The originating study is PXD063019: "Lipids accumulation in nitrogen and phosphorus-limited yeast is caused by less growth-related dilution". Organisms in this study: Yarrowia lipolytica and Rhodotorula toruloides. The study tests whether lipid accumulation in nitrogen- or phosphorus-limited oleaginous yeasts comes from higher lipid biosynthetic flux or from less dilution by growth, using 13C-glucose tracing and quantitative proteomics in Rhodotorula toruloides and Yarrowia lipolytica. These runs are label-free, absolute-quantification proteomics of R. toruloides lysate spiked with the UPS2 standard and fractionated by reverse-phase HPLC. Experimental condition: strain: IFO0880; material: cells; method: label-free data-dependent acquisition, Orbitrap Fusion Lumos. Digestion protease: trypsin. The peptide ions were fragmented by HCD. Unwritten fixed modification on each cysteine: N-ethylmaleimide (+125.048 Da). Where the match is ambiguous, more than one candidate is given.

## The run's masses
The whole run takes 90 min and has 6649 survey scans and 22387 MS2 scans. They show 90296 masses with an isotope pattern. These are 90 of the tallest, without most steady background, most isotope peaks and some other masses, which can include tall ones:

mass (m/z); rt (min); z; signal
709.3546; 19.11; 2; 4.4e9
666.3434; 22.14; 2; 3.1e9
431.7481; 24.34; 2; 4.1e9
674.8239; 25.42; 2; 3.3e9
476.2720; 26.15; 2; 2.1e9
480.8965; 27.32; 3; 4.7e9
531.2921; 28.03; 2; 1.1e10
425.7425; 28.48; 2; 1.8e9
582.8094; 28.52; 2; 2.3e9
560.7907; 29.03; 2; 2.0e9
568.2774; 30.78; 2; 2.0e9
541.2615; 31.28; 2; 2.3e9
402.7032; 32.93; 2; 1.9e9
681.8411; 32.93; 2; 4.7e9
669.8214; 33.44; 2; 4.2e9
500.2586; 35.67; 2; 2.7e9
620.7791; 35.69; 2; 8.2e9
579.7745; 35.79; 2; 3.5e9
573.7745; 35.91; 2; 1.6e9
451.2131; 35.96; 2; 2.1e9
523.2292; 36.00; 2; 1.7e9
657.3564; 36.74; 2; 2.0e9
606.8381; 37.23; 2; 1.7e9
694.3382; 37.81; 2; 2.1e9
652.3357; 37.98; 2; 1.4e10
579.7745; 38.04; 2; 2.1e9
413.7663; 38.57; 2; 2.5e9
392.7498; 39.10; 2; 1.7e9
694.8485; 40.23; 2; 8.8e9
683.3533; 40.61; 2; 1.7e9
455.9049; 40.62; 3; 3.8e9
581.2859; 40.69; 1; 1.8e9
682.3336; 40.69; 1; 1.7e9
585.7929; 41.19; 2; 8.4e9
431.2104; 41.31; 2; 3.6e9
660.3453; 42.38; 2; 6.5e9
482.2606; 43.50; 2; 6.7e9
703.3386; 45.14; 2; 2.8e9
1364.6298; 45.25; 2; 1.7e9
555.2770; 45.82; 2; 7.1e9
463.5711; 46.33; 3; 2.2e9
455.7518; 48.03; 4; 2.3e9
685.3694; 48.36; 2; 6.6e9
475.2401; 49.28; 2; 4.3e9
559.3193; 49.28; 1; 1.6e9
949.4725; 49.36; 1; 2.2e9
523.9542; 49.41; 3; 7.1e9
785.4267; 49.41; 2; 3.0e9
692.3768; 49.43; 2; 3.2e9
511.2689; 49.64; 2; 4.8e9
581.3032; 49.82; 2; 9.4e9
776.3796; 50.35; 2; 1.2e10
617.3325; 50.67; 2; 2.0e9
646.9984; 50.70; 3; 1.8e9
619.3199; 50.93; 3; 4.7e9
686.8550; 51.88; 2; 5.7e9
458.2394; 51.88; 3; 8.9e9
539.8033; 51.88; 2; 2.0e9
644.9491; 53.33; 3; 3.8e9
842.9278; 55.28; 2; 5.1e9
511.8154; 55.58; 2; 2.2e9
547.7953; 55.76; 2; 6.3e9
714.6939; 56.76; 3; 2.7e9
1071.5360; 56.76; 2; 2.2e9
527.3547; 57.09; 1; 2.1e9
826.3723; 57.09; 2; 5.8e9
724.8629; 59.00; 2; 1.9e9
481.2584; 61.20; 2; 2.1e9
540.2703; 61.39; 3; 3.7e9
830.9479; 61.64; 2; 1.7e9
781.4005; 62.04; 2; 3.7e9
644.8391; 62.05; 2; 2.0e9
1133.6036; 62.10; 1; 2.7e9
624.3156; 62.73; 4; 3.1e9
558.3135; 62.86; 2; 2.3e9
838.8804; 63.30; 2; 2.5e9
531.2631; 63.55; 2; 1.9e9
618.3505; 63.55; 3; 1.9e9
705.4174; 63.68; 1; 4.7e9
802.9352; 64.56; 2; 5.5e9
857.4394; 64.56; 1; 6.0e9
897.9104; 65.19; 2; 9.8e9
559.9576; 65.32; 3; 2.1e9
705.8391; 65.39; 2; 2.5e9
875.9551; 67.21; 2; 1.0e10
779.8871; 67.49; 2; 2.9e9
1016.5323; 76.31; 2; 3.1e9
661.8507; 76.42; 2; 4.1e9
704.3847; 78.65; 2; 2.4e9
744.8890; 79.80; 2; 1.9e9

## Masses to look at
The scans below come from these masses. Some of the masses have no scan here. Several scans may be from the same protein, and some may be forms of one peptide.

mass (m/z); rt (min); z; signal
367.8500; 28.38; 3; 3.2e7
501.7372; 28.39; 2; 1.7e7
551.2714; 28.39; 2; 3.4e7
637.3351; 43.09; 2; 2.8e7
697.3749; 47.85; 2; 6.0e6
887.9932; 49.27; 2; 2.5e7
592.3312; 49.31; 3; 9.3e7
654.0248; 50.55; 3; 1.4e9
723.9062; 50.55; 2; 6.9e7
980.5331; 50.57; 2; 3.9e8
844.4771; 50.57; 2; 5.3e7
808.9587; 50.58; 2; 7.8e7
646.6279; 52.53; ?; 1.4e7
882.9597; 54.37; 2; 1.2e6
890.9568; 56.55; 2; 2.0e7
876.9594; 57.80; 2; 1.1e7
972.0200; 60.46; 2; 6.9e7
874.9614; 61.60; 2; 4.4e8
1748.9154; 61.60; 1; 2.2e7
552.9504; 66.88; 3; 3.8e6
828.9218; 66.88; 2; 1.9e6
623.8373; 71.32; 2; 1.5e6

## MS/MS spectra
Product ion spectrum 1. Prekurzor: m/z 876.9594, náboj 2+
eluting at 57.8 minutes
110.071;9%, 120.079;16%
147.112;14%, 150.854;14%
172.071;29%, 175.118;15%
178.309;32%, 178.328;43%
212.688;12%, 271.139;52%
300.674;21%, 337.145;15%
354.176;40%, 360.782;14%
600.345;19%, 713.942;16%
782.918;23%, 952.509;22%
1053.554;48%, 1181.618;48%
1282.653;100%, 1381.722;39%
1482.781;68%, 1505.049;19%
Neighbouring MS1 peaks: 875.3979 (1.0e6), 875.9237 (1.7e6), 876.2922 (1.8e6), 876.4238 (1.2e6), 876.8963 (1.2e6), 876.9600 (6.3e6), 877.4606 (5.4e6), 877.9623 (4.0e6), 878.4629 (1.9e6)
Fragment assignments: 147.112 (y1+ +K) | 952.509 (y8+) | 1053.554 (y9+ +T) | 1181.618 (y10+ +Q) | 1282.653 (y11+ +T) | 1381.722 (y12+ +V) | 1482.781 (y13+ +T) | 172.071 (b2+ +NG) | 271.139 (b3+ +V) | 782.918 (y14-NH3++) | 354.176 (b4-H2O+)
Putative peptide: NGVTVTQTW[+3.9949]TTSNVLK
Estimated confidence: moderate

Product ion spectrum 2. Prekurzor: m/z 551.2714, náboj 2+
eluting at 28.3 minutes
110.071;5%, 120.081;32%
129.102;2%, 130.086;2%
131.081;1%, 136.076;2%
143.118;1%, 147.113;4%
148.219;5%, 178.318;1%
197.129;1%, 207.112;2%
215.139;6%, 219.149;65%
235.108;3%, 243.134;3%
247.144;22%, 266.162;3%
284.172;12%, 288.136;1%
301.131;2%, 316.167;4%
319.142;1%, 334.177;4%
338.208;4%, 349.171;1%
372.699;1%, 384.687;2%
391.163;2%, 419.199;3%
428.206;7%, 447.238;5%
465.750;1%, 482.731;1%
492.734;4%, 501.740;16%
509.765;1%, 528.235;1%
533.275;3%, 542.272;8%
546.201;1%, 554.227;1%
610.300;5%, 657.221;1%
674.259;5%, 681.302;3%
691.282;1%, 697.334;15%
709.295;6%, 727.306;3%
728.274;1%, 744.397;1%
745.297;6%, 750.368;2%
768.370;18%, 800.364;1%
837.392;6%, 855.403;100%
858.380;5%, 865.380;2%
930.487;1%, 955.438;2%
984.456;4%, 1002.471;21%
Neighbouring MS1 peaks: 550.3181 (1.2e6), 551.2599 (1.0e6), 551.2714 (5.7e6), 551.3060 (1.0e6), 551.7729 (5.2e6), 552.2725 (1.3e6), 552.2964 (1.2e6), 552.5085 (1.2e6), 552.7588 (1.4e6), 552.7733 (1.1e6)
Fragment assignments: 147.113 (y1+ +K) | 284.172 (y2+ +H) | 447.238 (y3+ +Y) | 610.300 (y4+ +Y) | 697.334 (y5+ +S) | 349.171 (y5++) | 768.370 (y6+ +A) | 384.687 (y6++) | 855.403 (y7+ +S) | 428.206 (y7++) | 1002.471 (y8+ +F) | 501.740 (y8++) | 247.144 (b2+ +VF) | 334.177 (b3+ +S) | 955.438 (b8+) | 129.102 (y1-H2O+) | 130.086 (y1-NH3+) | 266.162 (y2-H2O+) | 837.392 (y7-H2O+) | 419.199 (y7-H2O++) | 984.456 (y8-H2O+) | 492.734 (y8-H2O++) | 316.167 (b3-H2O+) | 800.364 (b7-H2O+) | 219.149 (a2+) | 542.272 (precursor-H2O++) | 207.112 (int. FS-CO) | 235.108 (int. FS) | 301.131 (int. YH) | 110.071 (Imm-H) | 120.081 (Imm-F) | 136.076 (Imm-Y)
Putative peptide: VFSASYYHK
Estimated confidence: very high

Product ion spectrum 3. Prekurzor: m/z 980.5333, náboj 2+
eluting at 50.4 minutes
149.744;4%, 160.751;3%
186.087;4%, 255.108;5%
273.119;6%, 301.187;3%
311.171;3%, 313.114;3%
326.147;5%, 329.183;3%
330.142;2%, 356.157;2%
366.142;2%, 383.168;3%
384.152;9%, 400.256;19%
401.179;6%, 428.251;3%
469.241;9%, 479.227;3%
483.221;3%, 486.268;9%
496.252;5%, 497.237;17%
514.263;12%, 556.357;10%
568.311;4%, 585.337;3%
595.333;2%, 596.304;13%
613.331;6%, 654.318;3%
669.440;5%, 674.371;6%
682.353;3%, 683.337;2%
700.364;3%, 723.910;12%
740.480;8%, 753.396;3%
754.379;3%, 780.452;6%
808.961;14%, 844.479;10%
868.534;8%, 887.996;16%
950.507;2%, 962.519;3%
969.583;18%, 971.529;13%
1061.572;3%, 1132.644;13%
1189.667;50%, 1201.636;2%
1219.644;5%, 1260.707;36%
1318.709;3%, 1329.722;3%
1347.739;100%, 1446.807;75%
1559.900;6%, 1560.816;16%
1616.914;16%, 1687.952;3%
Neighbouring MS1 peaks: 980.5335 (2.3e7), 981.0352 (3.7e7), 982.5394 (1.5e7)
Fragment assignments: 400.256 (y4+) | 556.357 (y5+ +R) | 669.440 (y6+ +L) | 740.480 (y7+ +A) | 868.534 (y8+ +Q) | 969.583 (y9+ +T) | 1132.644 (y10+ +Y) | 1189.667 (y11+ +G) | 595.333 (y11++) | 1260.707 (y12+ +A) | 1347.739 (y13+ +S) | 674.371 (y13++) | 1446.807 (y14+ +V) | 723.910 (y14++) | 1559.900 (y15+ +I) | 780.452 (y15++) | 1616.914 (y16+ +G) | 808.961 (y16++) | 1687.952 (y17+ +A) | 844.479 (y17++) | 887.996 (y18++ +S) | 186.087 (b2+ +AN) | 273.119 (b3+ +S) | 401.179 (b5+ +AG) | 514.263 (b6+ +I) | 613.331 (b7+ +V) | 700.364 (b8+ +S) | 1560.816 (b16+) | 1329.722 (y13-H2O+) | 255.108 (b3-H2O+) | 326.147 (b4-H2O+) | 383.168 (b5-H2O+) | 384.152 (b5-NH3+) | 496.252 (b6-H2O+) | 497.237 (b6-NH3+) | 596.304 (b7-NH3+) | 682.353 (b8-H2O+) | 683.337 (b8-NH3+) | 753.396 (b9-H2O+) | 754.379 (b9-NH3+) | 486.268 (a6+) | 585.337 (a7+) | 971.529 (precursor-H2O++) | 329.183 (int. SAGI) | 330.142 (int. NSAG)
Putative peptide: ANSAGIVSAGYTQALRPGVK
Estimated confidence: very high

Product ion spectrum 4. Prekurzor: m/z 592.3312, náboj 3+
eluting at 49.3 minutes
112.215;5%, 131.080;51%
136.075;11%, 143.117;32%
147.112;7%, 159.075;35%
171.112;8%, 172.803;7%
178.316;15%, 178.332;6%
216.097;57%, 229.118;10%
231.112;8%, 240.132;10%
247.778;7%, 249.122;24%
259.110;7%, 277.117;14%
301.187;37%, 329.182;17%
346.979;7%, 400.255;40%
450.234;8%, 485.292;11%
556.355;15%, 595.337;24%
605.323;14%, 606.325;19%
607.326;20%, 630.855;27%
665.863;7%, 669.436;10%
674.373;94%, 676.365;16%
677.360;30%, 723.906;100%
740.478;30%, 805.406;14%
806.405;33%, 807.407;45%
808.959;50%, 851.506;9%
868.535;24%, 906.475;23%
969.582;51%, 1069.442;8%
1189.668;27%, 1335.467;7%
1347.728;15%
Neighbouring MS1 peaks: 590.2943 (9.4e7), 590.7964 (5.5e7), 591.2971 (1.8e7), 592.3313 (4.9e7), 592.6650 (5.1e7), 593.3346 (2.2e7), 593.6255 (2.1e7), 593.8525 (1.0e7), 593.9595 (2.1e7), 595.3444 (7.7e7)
Relative to scan 3, this peptide measures about 185.08 Da lighter. The peaks in common include scan 3's y8+, y9+, y11+, y11++, y13+, y13++, y14++ and y16++. Shifted by that mass: that scan's b5+ to 216.097 (b3+ here), b6+ to 329.182 (b4+ here).
Fragment assignments: 147.112 (y1+ +K) | 400.255 (y4+ +PGV) | 556.355 (y5+ +R) | 669.436 (y6+ +L) | 740.478 (y7+ +A) | 868.535 (y8+ +Q) | 969.582 (y9+ +T) | 485.292 (y9++) | 1189.668 (y11+ +GY) | 595.337 (y11++) | 630.855 (y12++ +A) | 1347.728 (y13+ +S) | 674.373 (y13++) | 723.906 (y14++ +V) | 808.959 (y16++ +GI) | 159.075 (b2+ +SA) | 216.097 (b3+ +G) | 329.182 (b4+ +I) | 806.405 (b9+) | 851.506 (y8-NH3+) | 665.863 (y13-NH3++) | 131.080 (a2+) | 301.187 (a4+) | 143.117 (int. GI-CO) | 171.112 (int. GI) | 136.075 (Imm-Y)
Putative peptide: SAGIVSAGYTQALRPGVK
Estimated confidence: very high

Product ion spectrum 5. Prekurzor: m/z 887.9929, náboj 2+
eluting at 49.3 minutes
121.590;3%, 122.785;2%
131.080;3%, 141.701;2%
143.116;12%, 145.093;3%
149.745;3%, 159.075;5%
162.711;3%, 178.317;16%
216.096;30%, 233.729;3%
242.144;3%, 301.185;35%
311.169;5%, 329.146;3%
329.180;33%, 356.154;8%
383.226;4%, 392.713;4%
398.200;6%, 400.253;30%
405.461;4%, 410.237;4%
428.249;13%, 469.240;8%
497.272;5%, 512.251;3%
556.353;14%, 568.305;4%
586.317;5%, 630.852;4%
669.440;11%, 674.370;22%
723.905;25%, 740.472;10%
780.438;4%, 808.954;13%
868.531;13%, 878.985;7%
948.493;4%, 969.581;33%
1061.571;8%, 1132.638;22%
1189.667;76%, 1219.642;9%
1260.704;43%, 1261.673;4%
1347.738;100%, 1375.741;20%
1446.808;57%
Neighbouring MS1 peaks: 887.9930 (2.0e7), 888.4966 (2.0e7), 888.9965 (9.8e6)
Same neutral mass as scan 4, at another charge and at about the same time. Recurring here: scan 4's y8+, y9+, y11+, y12++, y13+, y13++, y14++ and y16++.
Fragment assignments: 400.253 (y4+) | 556.353 (y5+ +R) | 669.440 (y6+ +L) | 740.472 (y7+ +A) | 868.531 (y8+ +Q) | 969.581 (y9+ +T) | 1132.638 (y10+ +Y) | 1189.667 (y11+ +G) | 1260.704 (y12+ +A) | 630.852 (y12++) | 1347.738 (y13+ +S) | 674.370 (y13++) | 1446.808 (y14+ +V) | 723.905 (y14++) | 780.438 (y15++ +I) | 808.954 (y16++ +G) | 159.075 (b2+ +SA) | 216.096 (b3+ +G) | 329.180 (b4+ +I) | 428.249 (b5+ +V) | 586.317 (b7+ +SA) | 1219.642 (b13+) | 1375.741 (b14+ +R) | 383.226 (y4-NH3+) | 311.169 (b4-H2O+) | 410.237 (b5-H2O+) | 497.272 (b6-H2O+) | 568.305 (b7-H2O+) | 131.080 (a2+) | 301.185 (a4+) | 878.985 (precursor-H2O++)
Putative peptide: SAGIVSAGYTQALRPGVK
Estimated confidence: very high

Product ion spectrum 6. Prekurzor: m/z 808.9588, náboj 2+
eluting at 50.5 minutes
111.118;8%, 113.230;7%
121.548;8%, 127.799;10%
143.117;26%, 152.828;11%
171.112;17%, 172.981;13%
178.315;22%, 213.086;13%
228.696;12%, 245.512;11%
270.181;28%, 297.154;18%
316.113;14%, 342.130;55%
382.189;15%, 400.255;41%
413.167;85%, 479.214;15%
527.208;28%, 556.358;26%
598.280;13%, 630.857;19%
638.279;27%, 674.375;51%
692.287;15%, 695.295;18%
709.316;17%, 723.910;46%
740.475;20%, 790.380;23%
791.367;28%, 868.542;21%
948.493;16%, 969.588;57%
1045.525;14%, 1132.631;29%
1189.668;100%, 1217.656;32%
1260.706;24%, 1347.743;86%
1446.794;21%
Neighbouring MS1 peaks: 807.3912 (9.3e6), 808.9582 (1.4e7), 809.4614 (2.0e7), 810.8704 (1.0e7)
Relative to scan 5, the neutral mass is about 158.07 Da lighter. Recurring here: scan 5's y10+, y11+, y12+, y12++, y13+, y13++, y14+ and y14++. Shifted by that mass: scan 5's b4+ to 171.112 (b2+ here), b5+ to 270.181 (b3+ here), b14+ to 1217.656 (b12+ here).
Fragment assignments: 400.255 (y4+) | 556.358 (y5+ +R) | 740.475 (y7+ +AL) | 868.542 (y8+ +Q) | 969.588 (y9+ +T) | 1132.631 (y10+ +Y) | 1189.668 (y11+ +G) | 1260.706 (y12+ +A) | 630.857 (y12++) | 1347.743 (y13+ +S) | 674.375 (y13++) | 1446.794 (y14+ +V) | 723.910 (y14++) | 171.112 (b2+ +GI) | 270.181 (b3+ +V) | 948.493 (b10+) | 1217.656 (b12+ +LR) | 143.117 (a2+)
Putative peptide: GIVSAGYTQALRPGVK
Estimated confidence: very high

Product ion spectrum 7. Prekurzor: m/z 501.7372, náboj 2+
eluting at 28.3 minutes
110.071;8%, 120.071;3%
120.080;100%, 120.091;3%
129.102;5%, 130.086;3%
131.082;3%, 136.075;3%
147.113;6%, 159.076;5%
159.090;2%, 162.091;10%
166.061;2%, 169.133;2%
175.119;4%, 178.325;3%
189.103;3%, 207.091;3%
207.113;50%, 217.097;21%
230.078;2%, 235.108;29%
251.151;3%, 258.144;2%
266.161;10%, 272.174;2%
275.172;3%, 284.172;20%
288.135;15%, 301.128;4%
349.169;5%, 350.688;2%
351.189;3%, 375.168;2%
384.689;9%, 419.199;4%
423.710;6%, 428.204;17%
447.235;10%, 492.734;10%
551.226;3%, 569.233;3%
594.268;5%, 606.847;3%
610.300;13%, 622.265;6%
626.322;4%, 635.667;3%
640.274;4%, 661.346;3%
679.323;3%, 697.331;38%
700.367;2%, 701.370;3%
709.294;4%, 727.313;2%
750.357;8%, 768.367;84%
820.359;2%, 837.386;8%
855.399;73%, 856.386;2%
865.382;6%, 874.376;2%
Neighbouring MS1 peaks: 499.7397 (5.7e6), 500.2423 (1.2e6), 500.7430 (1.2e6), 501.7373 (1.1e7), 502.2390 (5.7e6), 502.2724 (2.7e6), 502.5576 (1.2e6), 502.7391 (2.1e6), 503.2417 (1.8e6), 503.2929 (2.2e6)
Relative to scan 2, this peptide measures about 99.07 Da lighter. The two peak together, so the shorter may have broken off the longer in the ion source. The peaks in common include scan 2's y3+, y4+, y5+, y5++, y6+, y6++, y7+ and y7++. Moved by the same mass: that scan's b3+ to 235.108 (b2+ here).
Fragment assignments: 147.113 (y1+ +K) | 284.172 (y2+ +H) | 447.235 (y3+ +Y) | 610.300 (y4+ +Y) | 697.331 (y5+ +S) | 349.169 (y5++) | 768.367 (y6+ +A) | 384.689 (y6++) | 855.399 (y7+ +S) | 428.204 (y7++) | 235.108 (b2+ +FS) | 129.102 (y1-H2O+) | 130.086 (y1-NH3+) | 266.161 (y2-H2O+) | 679.323 (y5-H2O+) | 750.357 (y6-H2O+) | 837.386 (y7-H2O+) | 419.199 (y7-H2O++) | 217.097 (b2-H2O+) | 288.135 (b3-H2O+) | 375.168 (b4-H2O+) | 207.113 (a2+) | 492.734 (precursor-H2O++) | 131.082 (int. SA-CO) | 159.076 (int. SA) | 301.128 (int. YH) | 551.226 (int. SYYH) | 110.071 (Imm-H) | 120.080 (Imm-F) | 136.075 (Imm-Y)
Putative peptide: FSASYYHK
Estimated confidence: very high

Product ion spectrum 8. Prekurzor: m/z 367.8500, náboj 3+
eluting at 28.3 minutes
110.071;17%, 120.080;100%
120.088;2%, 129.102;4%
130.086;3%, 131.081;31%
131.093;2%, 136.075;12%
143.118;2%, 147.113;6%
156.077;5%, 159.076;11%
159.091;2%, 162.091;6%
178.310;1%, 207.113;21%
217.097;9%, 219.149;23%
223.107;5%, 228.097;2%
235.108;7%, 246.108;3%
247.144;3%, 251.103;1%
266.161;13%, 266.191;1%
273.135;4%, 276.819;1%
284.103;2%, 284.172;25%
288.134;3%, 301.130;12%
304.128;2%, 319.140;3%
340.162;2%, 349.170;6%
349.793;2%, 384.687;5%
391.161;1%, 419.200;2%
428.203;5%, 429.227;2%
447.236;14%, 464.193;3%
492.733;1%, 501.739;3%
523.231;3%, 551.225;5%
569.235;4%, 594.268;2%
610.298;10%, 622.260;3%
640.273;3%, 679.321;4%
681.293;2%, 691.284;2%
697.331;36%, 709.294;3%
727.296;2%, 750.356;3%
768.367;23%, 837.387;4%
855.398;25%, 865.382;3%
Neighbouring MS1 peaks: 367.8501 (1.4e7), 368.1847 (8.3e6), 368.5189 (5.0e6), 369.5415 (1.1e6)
The same neutral mass as scan 2, in a different charge state and at about the same time. Shared peaks include scan 2's y4+, y5+, y5++, y6+, y6++, y7+, y7++ and y8++.
Fragment assignments: 147.113 (y1+ +K) | 284.172 (y2+ +H) | 447.236 (y3+ +Y) | 610.298 (y4+ +Y) | 697.331 (y5+ +S) | 349.170 (y5++) | 768.367 (y6+ +A) | 384.687 (y6++) | 855.398 (y7+ +S) | 428.203 (y7++) | 501.739 (y8++ +F) | 247.144 (b2+ +VF) | 129.102 (y1-H2O+) | 130.086 (y1-NH3+) | 266.161 (y2-H2O+) | 429.227 (y3-H2O+) | 679.321 (y5-H2O+) | 340.162 (y5-H2O++) | 750.356 (y6-H2O+) | 837.387 (y7-H2O+) | 419.200 (y7-H2O++) | 492.733 (y8-H2O++) | 219.149 (a2+) | 131.081 (int. SA-CO) | 159.076 (int. SA) | 207.113 (int. FS-CO) | 217.097 (int. FS-H2O) | 223.107 (int. SY-CO) | 228.097 (int. SAS-H2O) | 235.108 (int. FS) | 246.108 (int. SAS) | 251.103 (int. SY) | 273.135 (int. YH-CO) | 301.130 (int. YH) | 464.193 (int. YYH) | 551.225 (int. SYYH) | 110.071 (Imm-H) | 120.080 (Imm-F) | 136.075 (Imm-Y)
Putative peptide: VFSASYYHK
Estimated confidence: very high

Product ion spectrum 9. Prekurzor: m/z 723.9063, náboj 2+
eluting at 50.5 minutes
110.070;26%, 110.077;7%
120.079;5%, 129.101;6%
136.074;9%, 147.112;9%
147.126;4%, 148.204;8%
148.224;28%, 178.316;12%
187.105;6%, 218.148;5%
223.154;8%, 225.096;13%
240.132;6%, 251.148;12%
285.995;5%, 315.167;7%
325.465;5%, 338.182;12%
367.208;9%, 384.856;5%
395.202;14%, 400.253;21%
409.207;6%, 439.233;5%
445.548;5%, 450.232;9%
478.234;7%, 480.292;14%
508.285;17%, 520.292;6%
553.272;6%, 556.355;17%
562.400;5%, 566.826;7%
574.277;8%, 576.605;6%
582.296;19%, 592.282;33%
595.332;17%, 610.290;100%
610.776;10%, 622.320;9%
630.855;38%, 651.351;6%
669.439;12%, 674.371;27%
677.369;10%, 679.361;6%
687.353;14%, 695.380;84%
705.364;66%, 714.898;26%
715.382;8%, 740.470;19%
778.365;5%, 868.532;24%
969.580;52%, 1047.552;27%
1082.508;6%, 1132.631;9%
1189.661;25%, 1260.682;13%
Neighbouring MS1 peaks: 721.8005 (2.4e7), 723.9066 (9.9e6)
Compared with scan 6, this peptide measures about 170.11 Da lighter. The two peak together, so the shorter may have broken off the longer in the ion source. Recurring here: scan 6's y7+, y8+, y9+, y10+, y11+, y12+, y12++ and y13++. Shifted by that mass: scan 6's b12+ to 1047.552 (b10+ here).
Fragment assignments: 147.112 (y1+ +K) | 400.253 (y4+ +PGV) | 556.355 (y5+ +R) | 669.439 (y6+ +L) | 740.470 (y7+ +A) | 868.532 (y8+ +Q) | 969.580 (y9+ +T) | 1132.631 (y10+ +Y) | 566.826 (y10++) | 1189.661 (y11+ +G) | 595.332 (y11++) | 1260.682 (y12+ +A) | 630.855 (y12++) | 674.371 (y13++ +S) | 187.105 (b2+ +VS) | 315.167 (b4+ +AG) | 478.234 (b5+ +Y) | 778.365 (b8+ +TQA) | 1047.552 (b10+ +LR) | 129.101 (y1-H2O+) | 240.132 (b3-H2O+) | 450.232 (a5+) | 714.898 (precursor-H2O++) | 715.382 (precursor-NH3++) | 136.074 (Imm-Y)
Putative peptide: VSAGYTQALRPGVK
Estimated confidence: very high

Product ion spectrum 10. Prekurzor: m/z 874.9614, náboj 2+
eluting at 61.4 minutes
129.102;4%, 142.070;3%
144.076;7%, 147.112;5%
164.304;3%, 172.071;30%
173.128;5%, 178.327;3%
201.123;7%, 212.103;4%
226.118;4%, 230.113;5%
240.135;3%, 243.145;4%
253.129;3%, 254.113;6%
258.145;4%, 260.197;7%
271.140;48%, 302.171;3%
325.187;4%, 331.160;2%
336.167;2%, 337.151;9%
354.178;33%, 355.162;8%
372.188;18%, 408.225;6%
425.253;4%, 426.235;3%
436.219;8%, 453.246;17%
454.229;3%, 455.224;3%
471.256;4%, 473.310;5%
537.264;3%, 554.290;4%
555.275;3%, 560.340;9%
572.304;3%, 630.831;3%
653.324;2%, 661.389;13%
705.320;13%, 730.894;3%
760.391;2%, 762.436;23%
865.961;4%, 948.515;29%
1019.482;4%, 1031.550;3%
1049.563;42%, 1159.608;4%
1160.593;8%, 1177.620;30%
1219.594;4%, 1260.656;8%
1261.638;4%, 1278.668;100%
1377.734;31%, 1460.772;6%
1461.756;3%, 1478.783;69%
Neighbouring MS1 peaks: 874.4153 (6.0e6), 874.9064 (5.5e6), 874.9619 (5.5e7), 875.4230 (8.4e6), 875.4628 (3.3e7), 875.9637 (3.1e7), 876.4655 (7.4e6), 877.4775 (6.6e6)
Fragment assignments: 147.112 (y1+ +K) | 260.197 (y2+ +L) | 473.310 (y4+ +NV) | 560.340 (y5+ +S) | 661.389 (y6+ +T) | 762.436 (y7+ +T) | 948.515 (y8+ +W) | 1049.563 (y9+ +T) | 1177.620 (y10+ +Q) | 1278.668 (y11+ +T) | 1377.734 (y12+ +V) | 1478.783 (y13+ +T) | 172.071 (b2+ +NG) | 271.140 (b3+ +V) | 372.188 (b4+ +T) | 471.256 (b5+ +V) | 572.304 (b6+ +T) | 129.102 (y1-H2O+) | 1031.550 (y9-H2O+) | 1159.608 (y10-H2O+) | 1160.593 (y10-NH3+) | 1260.656 (y11-H2O+) | 1261.638 (y11-NH3+) | 630.831 (y11-H2O++) | 1460.772 (y13-H2O+) | 1461.756 (y13-NH3+) | 730.894 (y13-H2O++) | 253.129 (b3-H2O+) | 254.113 (b3-NH3+) | 354.178 (b4-H2O+) | 355.162 (b4-NH3+) | 453.246 (b5-H2O+) | 454.229 (b5-NH3+) | 554.290 (b6-H2O+) | 555.275 (b6-NH3+) | 144.076 (a2+) | 243.145 (a3+) | 865.961 (precursor-H2O++) | 173.128 (int. VT-CO) | 201.123 (int. VT) | 212.103 (int. TQ-H2O) | 230.113 (int. TQ) | 240.135 (int. GVT-H2O) | 258.145 (int. GVT) | 302.171 (int. TVT) | 331.160 (int. TQT)
Putative peptide: NGVTVTQTWTTSNVLK
Estimated confidence: very high

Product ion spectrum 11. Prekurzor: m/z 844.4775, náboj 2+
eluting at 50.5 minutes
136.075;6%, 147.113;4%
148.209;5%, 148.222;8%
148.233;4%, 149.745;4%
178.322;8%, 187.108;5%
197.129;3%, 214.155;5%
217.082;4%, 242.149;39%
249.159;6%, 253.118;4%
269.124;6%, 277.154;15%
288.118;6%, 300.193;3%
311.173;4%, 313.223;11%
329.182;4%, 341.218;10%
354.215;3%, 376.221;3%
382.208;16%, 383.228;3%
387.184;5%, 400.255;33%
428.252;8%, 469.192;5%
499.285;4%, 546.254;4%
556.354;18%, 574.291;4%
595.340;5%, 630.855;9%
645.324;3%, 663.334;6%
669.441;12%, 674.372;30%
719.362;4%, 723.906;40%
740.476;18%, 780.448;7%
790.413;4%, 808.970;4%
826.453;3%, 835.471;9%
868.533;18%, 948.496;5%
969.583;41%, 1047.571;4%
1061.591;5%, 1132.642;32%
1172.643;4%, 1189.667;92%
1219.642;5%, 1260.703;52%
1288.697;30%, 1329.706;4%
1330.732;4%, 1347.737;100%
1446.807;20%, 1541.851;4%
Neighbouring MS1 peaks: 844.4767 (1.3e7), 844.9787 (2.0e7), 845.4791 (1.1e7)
Compared with scan 6, this peptide measures about 71.04 Da heavier. The two peak together, so the shorter may have broken off the longer in the ion source. Shared peaks include scan 6's y10+, y11+, y12+, y12++, y13+, y13++, y14+ and y14++. Moved by the same mass: that scan's b2+ to 242.149 (b3+ here), b3+ to 341.218 (b4+ here), b12+ to 1288.697 (b13+ here).
Fragment assignments: 147.113 (y1+ +K) | 400.255 (y4+ +PGV) | 556.354 (y5+ +R) | 669.441 (y6+ +L) | 740.476 (y7+ +A) | 868.533 (y8+ +Q) | 969.583 (y9+ +T) | 1132.642 (y10+ +Y) | 1189.667 (y11+ +G) | 595.340 (y11++) | 1260.703 (y12+ +A) | 630.855 (y12++) | 1347.737 (y13+ +S) | 674.372 (y13++) | 1446.807 (y14+ +V) | 723.906 (y14++) | 780.448 (y15++ +I) | 242.149 (b3+ +AGI) | 341.218 (b4+ +V) | 428.252 (b5+ +S) | 499.285 (b6+ +A) | 1288.697 (b13+) | 1541.851 (b16+ +PGV) | 383.228 (y4-NH3+) | 1172.643 (y11-NH3+) | 214.155 (a3+) | 313.223 (a4+) | 835.471 (precursor-H2O++) | 187.108 (int. VS) | 300.193 (int. IVS) | 136.075 (Imm-Y)
Putative peptide: AGIVSAGYTQALRPGVK
Estimated confidence: very high

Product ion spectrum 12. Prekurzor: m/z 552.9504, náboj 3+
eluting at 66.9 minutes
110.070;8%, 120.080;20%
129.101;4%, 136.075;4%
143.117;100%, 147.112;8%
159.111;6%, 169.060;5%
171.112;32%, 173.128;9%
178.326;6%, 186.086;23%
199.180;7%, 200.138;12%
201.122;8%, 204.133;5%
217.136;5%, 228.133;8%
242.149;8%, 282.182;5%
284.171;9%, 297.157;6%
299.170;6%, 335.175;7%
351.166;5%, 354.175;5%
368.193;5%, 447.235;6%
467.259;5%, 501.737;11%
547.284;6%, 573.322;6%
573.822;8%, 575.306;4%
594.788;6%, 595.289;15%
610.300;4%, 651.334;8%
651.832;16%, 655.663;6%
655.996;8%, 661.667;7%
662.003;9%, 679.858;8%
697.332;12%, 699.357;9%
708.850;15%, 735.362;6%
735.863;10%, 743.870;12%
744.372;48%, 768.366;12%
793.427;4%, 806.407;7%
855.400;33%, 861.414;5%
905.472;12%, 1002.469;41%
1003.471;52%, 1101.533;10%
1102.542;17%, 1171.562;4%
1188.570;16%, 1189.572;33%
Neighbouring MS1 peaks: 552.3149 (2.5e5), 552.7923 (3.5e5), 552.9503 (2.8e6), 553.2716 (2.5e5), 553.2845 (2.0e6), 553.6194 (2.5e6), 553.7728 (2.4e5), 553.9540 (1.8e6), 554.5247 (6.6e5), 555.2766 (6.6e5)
Against scan 2, this peptide measures about 555.30 Da heavier. Recurring here: that scan's y2+, y3+, y4+, y5+, y6+, y7+, y8+ and y8++.
Fragment assignments: 147.112 (y1+ +K) | 284.171 (y2+ +H) | 447.235 (y3+ +Y) | 610.300 (y4+ +Y) | 697.332 (y5+ +S) | 768.366 (y6+ +A) | 855.400 (y7+ +S) | 1002.469 (y8+ +F) | 501.737 (y8++) | 1101.533 (y9+ +V) | 1188.570 (y10+ +S) | 594.788 (y10++) | 651.334 (y11++ +L) | 743.870 (y13++ +AN) | 171.112 (b2+ +GL) | 242.149 (b3+ +A) | 129.101 (y1-H2O+) | 735.362 (y13-NH3++) | 143.117 (a2+) | 173.128 (int. LS-CO) | 186.086 (int. AN) | 200.138 (int. NL-CO) | 201.122 (int. LS) | 228.133 (int. NL) | 299.170 (int. LAN) | 110.070 (Imm-H) | 120.080 (Imm-F) | 136.075 (Imm-Y) | 735.863 (y13-NH3++ 13C)
Putative peptide: GLANLSVFSASYYHK
Estimated confidence: very high

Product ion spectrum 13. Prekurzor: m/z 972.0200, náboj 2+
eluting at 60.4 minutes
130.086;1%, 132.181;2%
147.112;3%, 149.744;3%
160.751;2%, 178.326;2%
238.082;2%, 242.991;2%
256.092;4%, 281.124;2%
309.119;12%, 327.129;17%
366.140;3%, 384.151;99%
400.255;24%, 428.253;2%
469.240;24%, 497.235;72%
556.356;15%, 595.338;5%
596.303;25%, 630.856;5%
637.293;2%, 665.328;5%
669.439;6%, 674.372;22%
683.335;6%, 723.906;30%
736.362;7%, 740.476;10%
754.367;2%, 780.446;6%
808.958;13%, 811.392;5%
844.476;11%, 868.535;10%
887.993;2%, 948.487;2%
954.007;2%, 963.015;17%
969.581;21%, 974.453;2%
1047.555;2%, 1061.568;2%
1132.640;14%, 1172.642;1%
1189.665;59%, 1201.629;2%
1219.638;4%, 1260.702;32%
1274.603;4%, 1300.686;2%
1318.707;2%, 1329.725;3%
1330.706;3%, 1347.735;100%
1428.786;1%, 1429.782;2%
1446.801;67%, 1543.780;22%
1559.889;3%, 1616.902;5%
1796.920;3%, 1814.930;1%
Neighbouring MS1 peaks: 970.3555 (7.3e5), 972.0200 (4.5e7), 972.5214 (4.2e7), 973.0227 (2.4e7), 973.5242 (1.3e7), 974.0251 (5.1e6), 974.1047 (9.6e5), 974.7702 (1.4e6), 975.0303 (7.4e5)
Compared with scan 3, the neutral mass is about 17.03 Da lighter. The peaks in common include scan 3's y14+, y14++, y15+, y15++, y16+, y16++, y17++ and y18++. Moved by the same mass: scan 3's b3+ to 256.092, b5+ to 384.151, b6+ to 497.235, b7+ to 596.303, b8+ to 683.335.
Fragment assignments: 147.112 (y1+ +K) | 400.255 (y4+ +PGV) | 556.356 (y5+ +R) | 669.439 (y6+ +L) | 740.476 (y7+ +A) | 868.535 (y8+ +Q) | 969.581 (y9+ +T) | 1132.640 (y10+ +Y) | 1189.665 (y11+ +G) | 595.338 (y11++) | 1260.702 (y12+ +A) | 630.856 (y12++) | 1347.735 (y13+ +S) | 674.372 (y13++) | 1446.801 (y14+ +V) | 723.906 (y14++) | 1559.889 (y15+ +I) | 780.446 (y15++) | 1616.902 (y16+ +G) | 808.958 (y16++) | 844.476 (y17++ +A) | 887.993 (y18++ +S) | 256.092 (b3+ +AN[-17.0265]S) | 327.129 (b4+ +A) | 384.151 (b5+ +G) | 497.235 (b6+ +I) | 596.303 (b7+ +V) | 683.335 (b8+ +S) | 754.367 (b9+ +A) | 811.392 (b10+ +G) | 974.453 (b11+ +Y) | 1274.603 (b14+ +TQA) | 1543.780 (b16+ +LR) | 1796.920 (b19+ +PGV) | 130.086 (y1-NH3+) | 1172.642 (y11-NH3+) | 1329.725 (y13-H2O+) | 1330.706 (y13-NH3+) | 1428.786 (y14-H2O+) | 1429.782 (y14-NH3+) | 238.082 (b3-H2O+) | 309.119 (b4-H2O+) | 366.140 (b5-H2O+) | 665.328 (b8-H2O+) | 736.362 (b9-H2O+) | 469.240 (a6+) | 963.015 (precursor-H2O++)
Putative peptide: AN[-17.0265]SAGIVSAGYTQALRPGVK
Estimated confidence: moderate

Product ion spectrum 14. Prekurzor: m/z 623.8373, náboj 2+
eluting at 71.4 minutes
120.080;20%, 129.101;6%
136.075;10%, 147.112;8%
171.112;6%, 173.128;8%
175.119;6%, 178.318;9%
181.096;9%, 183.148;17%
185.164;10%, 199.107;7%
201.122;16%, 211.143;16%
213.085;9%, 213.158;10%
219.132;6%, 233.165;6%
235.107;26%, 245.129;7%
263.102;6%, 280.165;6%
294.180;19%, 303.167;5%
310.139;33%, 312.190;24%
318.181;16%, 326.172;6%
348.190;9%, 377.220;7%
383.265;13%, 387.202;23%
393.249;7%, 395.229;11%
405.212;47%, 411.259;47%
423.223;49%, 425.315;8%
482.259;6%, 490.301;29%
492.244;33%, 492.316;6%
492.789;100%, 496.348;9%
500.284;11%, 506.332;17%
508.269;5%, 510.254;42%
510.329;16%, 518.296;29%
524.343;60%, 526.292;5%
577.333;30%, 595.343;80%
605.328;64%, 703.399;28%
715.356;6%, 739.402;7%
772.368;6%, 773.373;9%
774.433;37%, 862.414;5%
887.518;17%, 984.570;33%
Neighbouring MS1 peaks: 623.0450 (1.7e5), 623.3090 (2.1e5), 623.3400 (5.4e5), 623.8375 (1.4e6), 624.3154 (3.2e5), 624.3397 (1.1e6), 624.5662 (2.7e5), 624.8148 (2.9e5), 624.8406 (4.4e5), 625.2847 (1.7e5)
Fragment assignments: 147.112 (y1+ +K) | 703.399 (y7+) | 774.433 (y8+ +A) | 887.518 (y9+ +L) | 984.570 (y10+ +P) | 492.789 (y10++) | 263.102 (b2+ +DF) | 129.101 (y1-H2O+) | 235.107 (a2+) | 120.080 (Imm-F)
Putative peptide: DFPLAGSALEVK
Estimated confidence: high

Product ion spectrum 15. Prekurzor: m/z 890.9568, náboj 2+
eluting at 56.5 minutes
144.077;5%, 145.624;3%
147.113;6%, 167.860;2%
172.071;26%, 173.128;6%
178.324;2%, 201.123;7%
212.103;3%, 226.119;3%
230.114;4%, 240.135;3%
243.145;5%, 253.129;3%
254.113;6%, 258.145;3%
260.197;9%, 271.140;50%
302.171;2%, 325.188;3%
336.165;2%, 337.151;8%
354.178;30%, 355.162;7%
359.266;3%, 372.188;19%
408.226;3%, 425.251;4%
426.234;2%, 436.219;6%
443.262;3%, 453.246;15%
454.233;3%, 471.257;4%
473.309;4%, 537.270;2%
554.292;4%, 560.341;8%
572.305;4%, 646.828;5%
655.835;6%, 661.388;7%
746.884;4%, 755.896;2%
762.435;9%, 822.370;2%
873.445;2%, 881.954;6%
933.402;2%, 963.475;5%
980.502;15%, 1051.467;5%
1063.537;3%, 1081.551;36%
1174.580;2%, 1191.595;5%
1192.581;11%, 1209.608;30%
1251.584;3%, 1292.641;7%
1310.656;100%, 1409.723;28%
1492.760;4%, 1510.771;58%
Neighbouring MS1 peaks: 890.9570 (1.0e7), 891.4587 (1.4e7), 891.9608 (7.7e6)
Compared with scan 10, the neutral mass is about 31.99 Da heavier. Recurring here: that scan's b5+, b6+, y1+, y2+, y4+, y5+, y6+ and y7+. Shifted by that mass: scan 10's y8+ to 980.502, y9+ to 1081.551, y10+ to 1209.608, y11+ to 1310.656, y12+ to 1409.723.
Fragment assignments: 147.113 (y1+ +K) | 260.197 (y2+ +L) | 359.266 (y3+ +V) | 473.309 (y4+ +N) | 560.341 (y5+ +S) | 661.388 (y6+ +T) | 762.435 (y7+ +T) | 980.502 (y8+ +W[+31.9898]) | 1081.551 (y9+ +T) | 1209.608 (y10+ +Q) | 1310.656 (y11+ +T) | 655.835 (y11++) | 1409.723 (y12+ +V) | 1510.771 (y13+ +T) | 755.896 (y13++) | 172.071 (b2+ +NG) | 271.140 (b3+ +V) | 372.188 (b4+ +T) | 471.257 (b5+ +V) | 572.305 (b6+ +T) | 963.475 (y8-NH3+) | 1063.537 (y9-H2O+) | 1191.595 (y10-H2O+) | 1192.581 (y10-NH3+) | 1292.641 (y11-H2O+) | 646.828 (y11-H2O++) | 1492.760 (y13-H2O+) | 746.884 (y13-H2O++) | 253.129 (b3-H2O+) | 254.113 (b3-NH3+) | 354.178 (b4-H2O+) | 355.162 (b4-NH3+) | 453.246 (b5-H2O+) | 454.233 (b5-NH3+) | 554.292 (b6-H2O+) | 144.077 (a2+) | 243.145 (a3+) | 443.262 (a5+) | 881.954 (precursor-H2O++) | 173.128 (int. VT-CO) | 201.123 (int. VT) | 212.103 (int. TQ-H2O) | 230.114 (int. TQ) | 240.135 (int. GVT-H2O) | 258.145 (int. GVT) | 302.171 (int. TVT)
Putative peptide: NGVTVTQTW[+31.9898]TTSNVLK
Estimated confidence: high

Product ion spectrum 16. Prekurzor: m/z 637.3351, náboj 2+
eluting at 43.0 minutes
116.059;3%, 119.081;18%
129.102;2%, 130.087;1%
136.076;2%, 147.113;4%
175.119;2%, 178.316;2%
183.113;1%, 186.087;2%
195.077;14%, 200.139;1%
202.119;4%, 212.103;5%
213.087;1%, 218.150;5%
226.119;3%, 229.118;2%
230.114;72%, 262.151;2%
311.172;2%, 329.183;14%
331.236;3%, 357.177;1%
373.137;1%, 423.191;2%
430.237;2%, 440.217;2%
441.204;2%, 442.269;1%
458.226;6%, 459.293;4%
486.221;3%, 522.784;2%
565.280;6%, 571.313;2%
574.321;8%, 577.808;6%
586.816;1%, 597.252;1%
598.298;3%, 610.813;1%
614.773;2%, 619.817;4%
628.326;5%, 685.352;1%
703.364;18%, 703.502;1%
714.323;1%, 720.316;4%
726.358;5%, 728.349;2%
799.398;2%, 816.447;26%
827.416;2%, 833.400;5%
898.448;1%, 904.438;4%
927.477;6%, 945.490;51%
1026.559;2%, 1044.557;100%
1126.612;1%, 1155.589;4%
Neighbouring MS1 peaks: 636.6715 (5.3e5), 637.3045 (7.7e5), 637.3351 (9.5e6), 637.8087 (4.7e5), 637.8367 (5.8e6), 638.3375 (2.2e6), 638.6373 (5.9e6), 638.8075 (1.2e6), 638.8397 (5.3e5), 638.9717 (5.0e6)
Fragment assignments: 147.113 (y1+ +K) | 218.150 (y2+ +A) | 331.236 (y3+ +I) | 459.293 (y4+ +Q) | 574.321 (y5+ +N[+0.9840]) | 703.364 (y6+ +E) | 816.447 (y7+ +L) | 945.490 (y8+ +E) | 1044.557 (y9+ +V) | 522.784 (y9++) | 586.816 (y10++ +Q) | 230.114 (b2+ +TQ) | 329.183 (b3+ +V) | 458.226 (b4+ +E) | 571.313 (b5+ +L) | 129.102 (y1-H2O+) | 130.087 (y1-NH3+) | 200.139 (y2-H2O+) | 442.269 (y4-NH3+) | 685.352 (y6-H2O+) | 927.477 (y8-H2O+) | 1026.559 (y9-H2O+) | 1155.589 (y10-NH3+) | 577.808 (y10-H2O++) | 212.103 (b2-H2O+) | 213.087 (b2-NH3+) | 311.172 (b3-H2O+) | 440.217 (b4-H2O+) | 202.119 (a2+) | 628.326 (precursor-H2O++) | 229.118 (int. VE) | 357.177 (int. QVE) | 373.137 (int. EN[+0.9840]Q) | 486.221 (int. LEN[+0.9840]Q)
Putative peptide: TQVELEN[+0.9840]QIAK
Estimated confidence: very high

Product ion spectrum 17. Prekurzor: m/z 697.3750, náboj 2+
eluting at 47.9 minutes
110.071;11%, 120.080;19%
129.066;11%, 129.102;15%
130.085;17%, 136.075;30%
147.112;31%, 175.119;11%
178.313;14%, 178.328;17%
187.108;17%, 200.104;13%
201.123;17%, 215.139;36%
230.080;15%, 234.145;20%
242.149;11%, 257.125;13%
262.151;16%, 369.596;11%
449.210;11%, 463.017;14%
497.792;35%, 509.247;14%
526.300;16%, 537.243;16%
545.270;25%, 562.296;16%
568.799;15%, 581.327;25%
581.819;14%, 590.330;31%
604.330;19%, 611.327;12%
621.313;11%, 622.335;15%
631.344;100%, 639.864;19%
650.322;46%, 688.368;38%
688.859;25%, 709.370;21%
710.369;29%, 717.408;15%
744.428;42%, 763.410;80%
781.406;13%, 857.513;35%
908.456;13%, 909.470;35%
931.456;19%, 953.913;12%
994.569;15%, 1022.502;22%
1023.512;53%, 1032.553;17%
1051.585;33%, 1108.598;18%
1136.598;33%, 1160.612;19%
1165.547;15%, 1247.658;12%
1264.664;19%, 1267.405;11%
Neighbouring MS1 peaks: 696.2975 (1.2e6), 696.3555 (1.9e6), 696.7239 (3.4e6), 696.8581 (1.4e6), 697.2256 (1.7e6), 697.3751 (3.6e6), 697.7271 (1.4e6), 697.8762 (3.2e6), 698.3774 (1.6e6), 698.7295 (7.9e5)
Fragment assignments: 147.112 (y1+ +K) | 234.145 (y2+ +S) | 631.344 (y6+) | 744.428 (y7+ +L) | 857.513 (y8+ +L) | 994.569 (y9+ +H) | 497.792 (y9++) | 1051.585 (y10+ +G) | 526.300 (y10++) | 590.330 (y11++ +Q) | 639.864 (y12++ +V) | 537.243 (b5+) | 650.322 (b6+ +L) | 763.410 (b7+ +L) | 1032.553 (b10+ +PAT) | 1160.612 (b11+ +Q) | 1247.658 (b12+ +S) | 129.102 (y1-H2O+) | 130.085 (y1-NH3+) | 581.327 (y11-H2O++) | 581.819 (y11-NH3++) | 187.108 (a2+) | 509.247 (a5+) | 622.335 (a6+) | 688.368 (precursor-H2O++) | 688.859 (precursor-NH3++) | 110.071 (Imm-H)
Putative peptide: DVQGHLLPATQSK
Estimated confidence: very high

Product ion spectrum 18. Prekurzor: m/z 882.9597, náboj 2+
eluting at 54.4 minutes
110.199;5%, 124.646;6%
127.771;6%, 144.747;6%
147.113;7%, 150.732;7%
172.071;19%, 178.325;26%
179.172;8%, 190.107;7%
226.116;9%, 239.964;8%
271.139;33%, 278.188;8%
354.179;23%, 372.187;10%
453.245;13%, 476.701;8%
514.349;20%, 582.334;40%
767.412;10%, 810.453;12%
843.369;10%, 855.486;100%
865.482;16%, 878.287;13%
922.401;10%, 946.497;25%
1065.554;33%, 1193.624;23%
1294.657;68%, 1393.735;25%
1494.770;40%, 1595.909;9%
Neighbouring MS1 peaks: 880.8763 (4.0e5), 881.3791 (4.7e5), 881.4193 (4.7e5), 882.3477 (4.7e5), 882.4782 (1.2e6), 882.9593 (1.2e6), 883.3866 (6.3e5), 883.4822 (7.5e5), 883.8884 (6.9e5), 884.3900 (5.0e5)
Fragment assignments: 147.113 (y1+ +K) | 1065.554 (y9+) | 1193.624 (y10+ +Q) | 1294.657 (y11+ +T) | 1393.735 (y12+ +V) | 1494.770 (y13+ +T) | 172.071 (b2+ +NG) | 271.139 (b3+ +V) | 372.187 (b4+ +T) | 946.497 (y8-H2O+) | 354.179 (b4-H2O+) | 453.245 (b5-H2O+)
Putative peptide: NGVTVTQTW[+15.9949]TTSNVLK
Estimated confidence: very low

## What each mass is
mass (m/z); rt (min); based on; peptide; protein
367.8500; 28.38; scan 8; VFSASYYHK; BY PROTMAP: gi|472585755|gb|EMS23306.1| voltage-dependent ion-selective channel [Rhodosporidium toruloides NP11] gi|647400558|emb|CDR46128.1| RHTO0S12e00760g1_1 [Rhodosporidium toruloides] (A0A0K3CMF3)
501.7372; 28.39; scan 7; FSASYYHK; BY PROTMAP: gi|472585755|gb|EMS23306.1| voltage-dependent ion-selective channel [Rhodosporidium toruloides NP11] gi|647400558|emb|CDR46128.1| RHTO0S12e00760g1_1 [Rhodosporidium toruloides] (A0A0K3CMF3)
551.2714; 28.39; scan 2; VFSASYYHK; BY PROTMAP: gi|472585755|gb|EMS23306.1| voltage-dependent ion-selective channel [Rhodosporidium toruloides NP11] gi|647400558|emb|CDR46128.1| RHTO0S12e00760g1_1 [Rhodosporidium toruloides] (A0A0K3CMF3)
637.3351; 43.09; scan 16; TQVELEN[+0.9840]QIAK; BY PROTMAP: gi|472585755|gb|EMS23306.1| voltage-dependent ion-selective channel [Rhodosporidium toruloides NP11] gi|647400558|emb|CDR46128.1| RHTO0S12e00760g1_1 [Rhodosporidium toruloides] (A0A0K3CMF3)
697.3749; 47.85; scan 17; DVQGHLLPATQSK; BY PROTMAP: gi|472585755|gb|EMS23306.1| voltage-dependent ion-selective channel [Rhodosporidium toruloides NP11] gi|647400558|emb|CDR46128.1| RHTO0S12e00760g1_1 [Rhodosporidium toruloides] (A0A0K3CMF3)
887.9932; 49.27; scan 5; SAGIVSAGYTQALRPGVK; BY PROTMAP: gi|472585755|gb|EMS23306.1| voltage-dependent ion-selective channel [Rhodosporidium toruloides NP11] gi|647400558|emb|CDR46128.1| RHTO0S12e00760g1_1 [Rhodosporidium toruloides] (A0A0K3CMF3)
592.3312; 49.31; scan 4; SAGIVSAGYTQALRPGVK; BY PROTMAP: gi|472585755|gb|EMS23306.1| voltage-dependent ion-selective channel [Rhodosporidium toruloides NP11] gi|647400558|emb|CDR46128.1| RHTO0S12e00760g1_1 [Rhodosporidium toruloides] (A0A0K3CMF3)
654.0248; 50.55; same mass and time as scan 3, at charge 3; ANSAGIVSAGYTQALRPGVK; BY PROTMAP: gi|472585755|gb|EMS23306.1| voltage-dependent ion-selective channel [Rhodosporidium toruloides NP11] gi|647400558|emb|CDR46128.1| RHTO0S12e00760g1_1 [Rhodosporidium toruloides] (A0A0K3CMF3)
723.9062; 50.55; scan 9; VSAGYTQALRPGVK; BY PROTMAP: gi|472585755|gb|EMS23306.1| voltage-dependent ion-selective channel [Rhodosporidium toruloides NP11] gi|647400558|emb|CDR46128.1| RHTO0S12e00760g1_1 [Rhodosporidium toruloides] (A0A0K3CMF3)
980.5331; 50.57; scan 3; ANSAGIVSAGYTQALRPGVK; BY PROTMAP: gi|472585755|gb|EMS23306.1| voltage-dependent ion-selective channel [Rhodosporidium toruloides NP11] gi|647400558|emb|CDR46128.1| RHTO0S12e00760g1_1 [Rhodosporidium toruloides] (A0A0K3CMF3)
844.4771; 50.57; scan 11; AGIVSAGYTQALRPGVK; BY PROTMAP: gi|472585755|gb|EMS23306.1| voltage-dependent ion-selective channel [Rhodosporidium toruloides NP11] gi|647400558|emb|CDR46128.1| RHTO0S12e00760g1_1 [Rhodosporidium toruloides] (A0A0K3CMF3)
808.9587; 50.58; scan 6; GIVSAGYTQALRPGVK; BY PROTMAP: gi|472585755|gb|EMS23306.1| voltage-dependent ion-selective channel [Rhodosporidium toruloides NP11] gi|647400558|emb|CDR46128.1| RHTO0S12e00760g1_1 [Rhodosporidium toruloides] (A0A0K3CMF3)
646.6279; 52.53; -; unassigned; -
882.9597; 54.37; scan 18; NGVTVTQTW[+15.9949]TTSNVLK (only a guess); BY PROTMAP: gi|472585755|gb|EMS23306.1| voltage-dependent ion-selective channel [Rhodosporidium toruloides NP11] gi|647400558|emb|CDR46128.1| RHTO0S12e00760g1_1 [Rhodosporidium toruloides] (A0A0K3CMF3), if the peptide is right
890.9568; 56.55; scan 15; NGVTVTQTW[+31.9898]TTSNVLK; BY PROTMAP: gi|472585755|gb|EMS23306.1| voltage-dependent ion-selective channel [Rhodosporidium toruloides NP11] gi|647400558|emb|CDR46128.1| RHTO0S12e00760g1_1 [Rhodosporidium toruloides] (A0A0K3CMF3)
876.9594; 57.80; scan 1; NGVTVTQTW[+3.9949]TTSNVLK (uncertain); BY PROTMAP: gi|472585755|gb|EMS23306.1| voltage-dependent ion-selective channel [Rhodosporidium toruloides NP11] gi|647400558|emb|CDR46128.1| RHTO0S12e00760g1_1 [Rhodosporidium toruloides] (A0A0K3CMF3), if the peptide is right
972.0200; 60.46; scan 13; AN[-17.0265]SAGIVSAGYTQALRPGVK (uncertain); BY PROTMAP: gi|472585755|gb|EMS23306.1| voltage-dependent ion-selective channel [Rhodosporidium toruloides NP11] gi|647400558|emb|CDR46128.1| RHTO0S12e00760g1_1 [Rhodosporidium toruloides] (A0A0K3CMF3), if the peptide is right
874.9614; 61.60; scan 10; NGVTVTQTWTTSNVLK; BY PROTMAP: gi|472585755|gb|EMS23306.1| voltage-dependent ion-selective channel [Rhodosporidium toruloides NP11] gi|647400558|emb|CDR46128.1| RHTO0S12e00760g1_1 [Rhodosporidium toruloides] (A0A0K3CMF3)
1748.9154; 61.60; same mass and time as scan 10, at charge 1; NGVTVTQTWTTSNVLK; BY PROTMAP: gi|472585755|gb|EMS23306.1| voltage-dependent ion-selective channel [Rhodosporidium toruloides NP11] gi|647400558|emb|CDR46128.1| RHTO0S12e00760g1_1 [Rhodosporidium toruloides] (A0A0K3CMF3)
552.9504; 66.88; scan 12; GLANLSVFSASYYHK; BY PROTMAP: gi|472585755|gb|EMS23306.1| voltage-dependent ion-selective channel [Rhodosporidium toruloides NP11] gi|647400558|emb|CDR46128.1| RHTO0S12e00760g1_1 [Rhodosporidium toruloides] (A0A0K3CMF3)
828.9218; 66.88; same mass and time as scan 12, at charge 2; GLANLSVFSASYYHK; BY PROTMAP: gi|472585755|gb|EMS23306.1| voltage-dependent ion-selective channel [Rhodosporidium toruloides NP11] gi|647400558|emb|CDR46128.1| RHTO0S12e00760g1_1 [Rhodosporidium toruloides] (A0A0K3CMF3)
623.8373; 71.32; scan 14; DFPLAGSALEVK; BY PROTMAP: gi|472585755|gb|EMS23306.1| voltage-dependent ion-selective channel [Rhodosporidium toruloides NP11] gi|647400558|emb|CDR46128.1| RHTO0S12e00760g1_1 [Rhodosporidium toruloides] (A0A0K3CMF3)

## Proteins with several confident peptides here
- Scans 2, 3, 4, 5, 6, 7, 8, 9, 10, 11, 12, 14, 15, 16 and 17: 12 peptides of BY PROTMAP: gi|472585755|gb|EMS23306.1| voltage-dependent ion-selective channel [Rhodosporidium toruloides NP11] gi|647400558|emb|CDR46128.1| RHTO0S12e00760g1_1 [Rhodosporidium toruloides] (FGENESH: predicted gene_14.240, A0A0K3CMF3). These scans cover residues 28-39, 74-100, 105-117, 190-204 and 246-265 of its 292 residues. Scans 1, 13 and 18 may belong here too.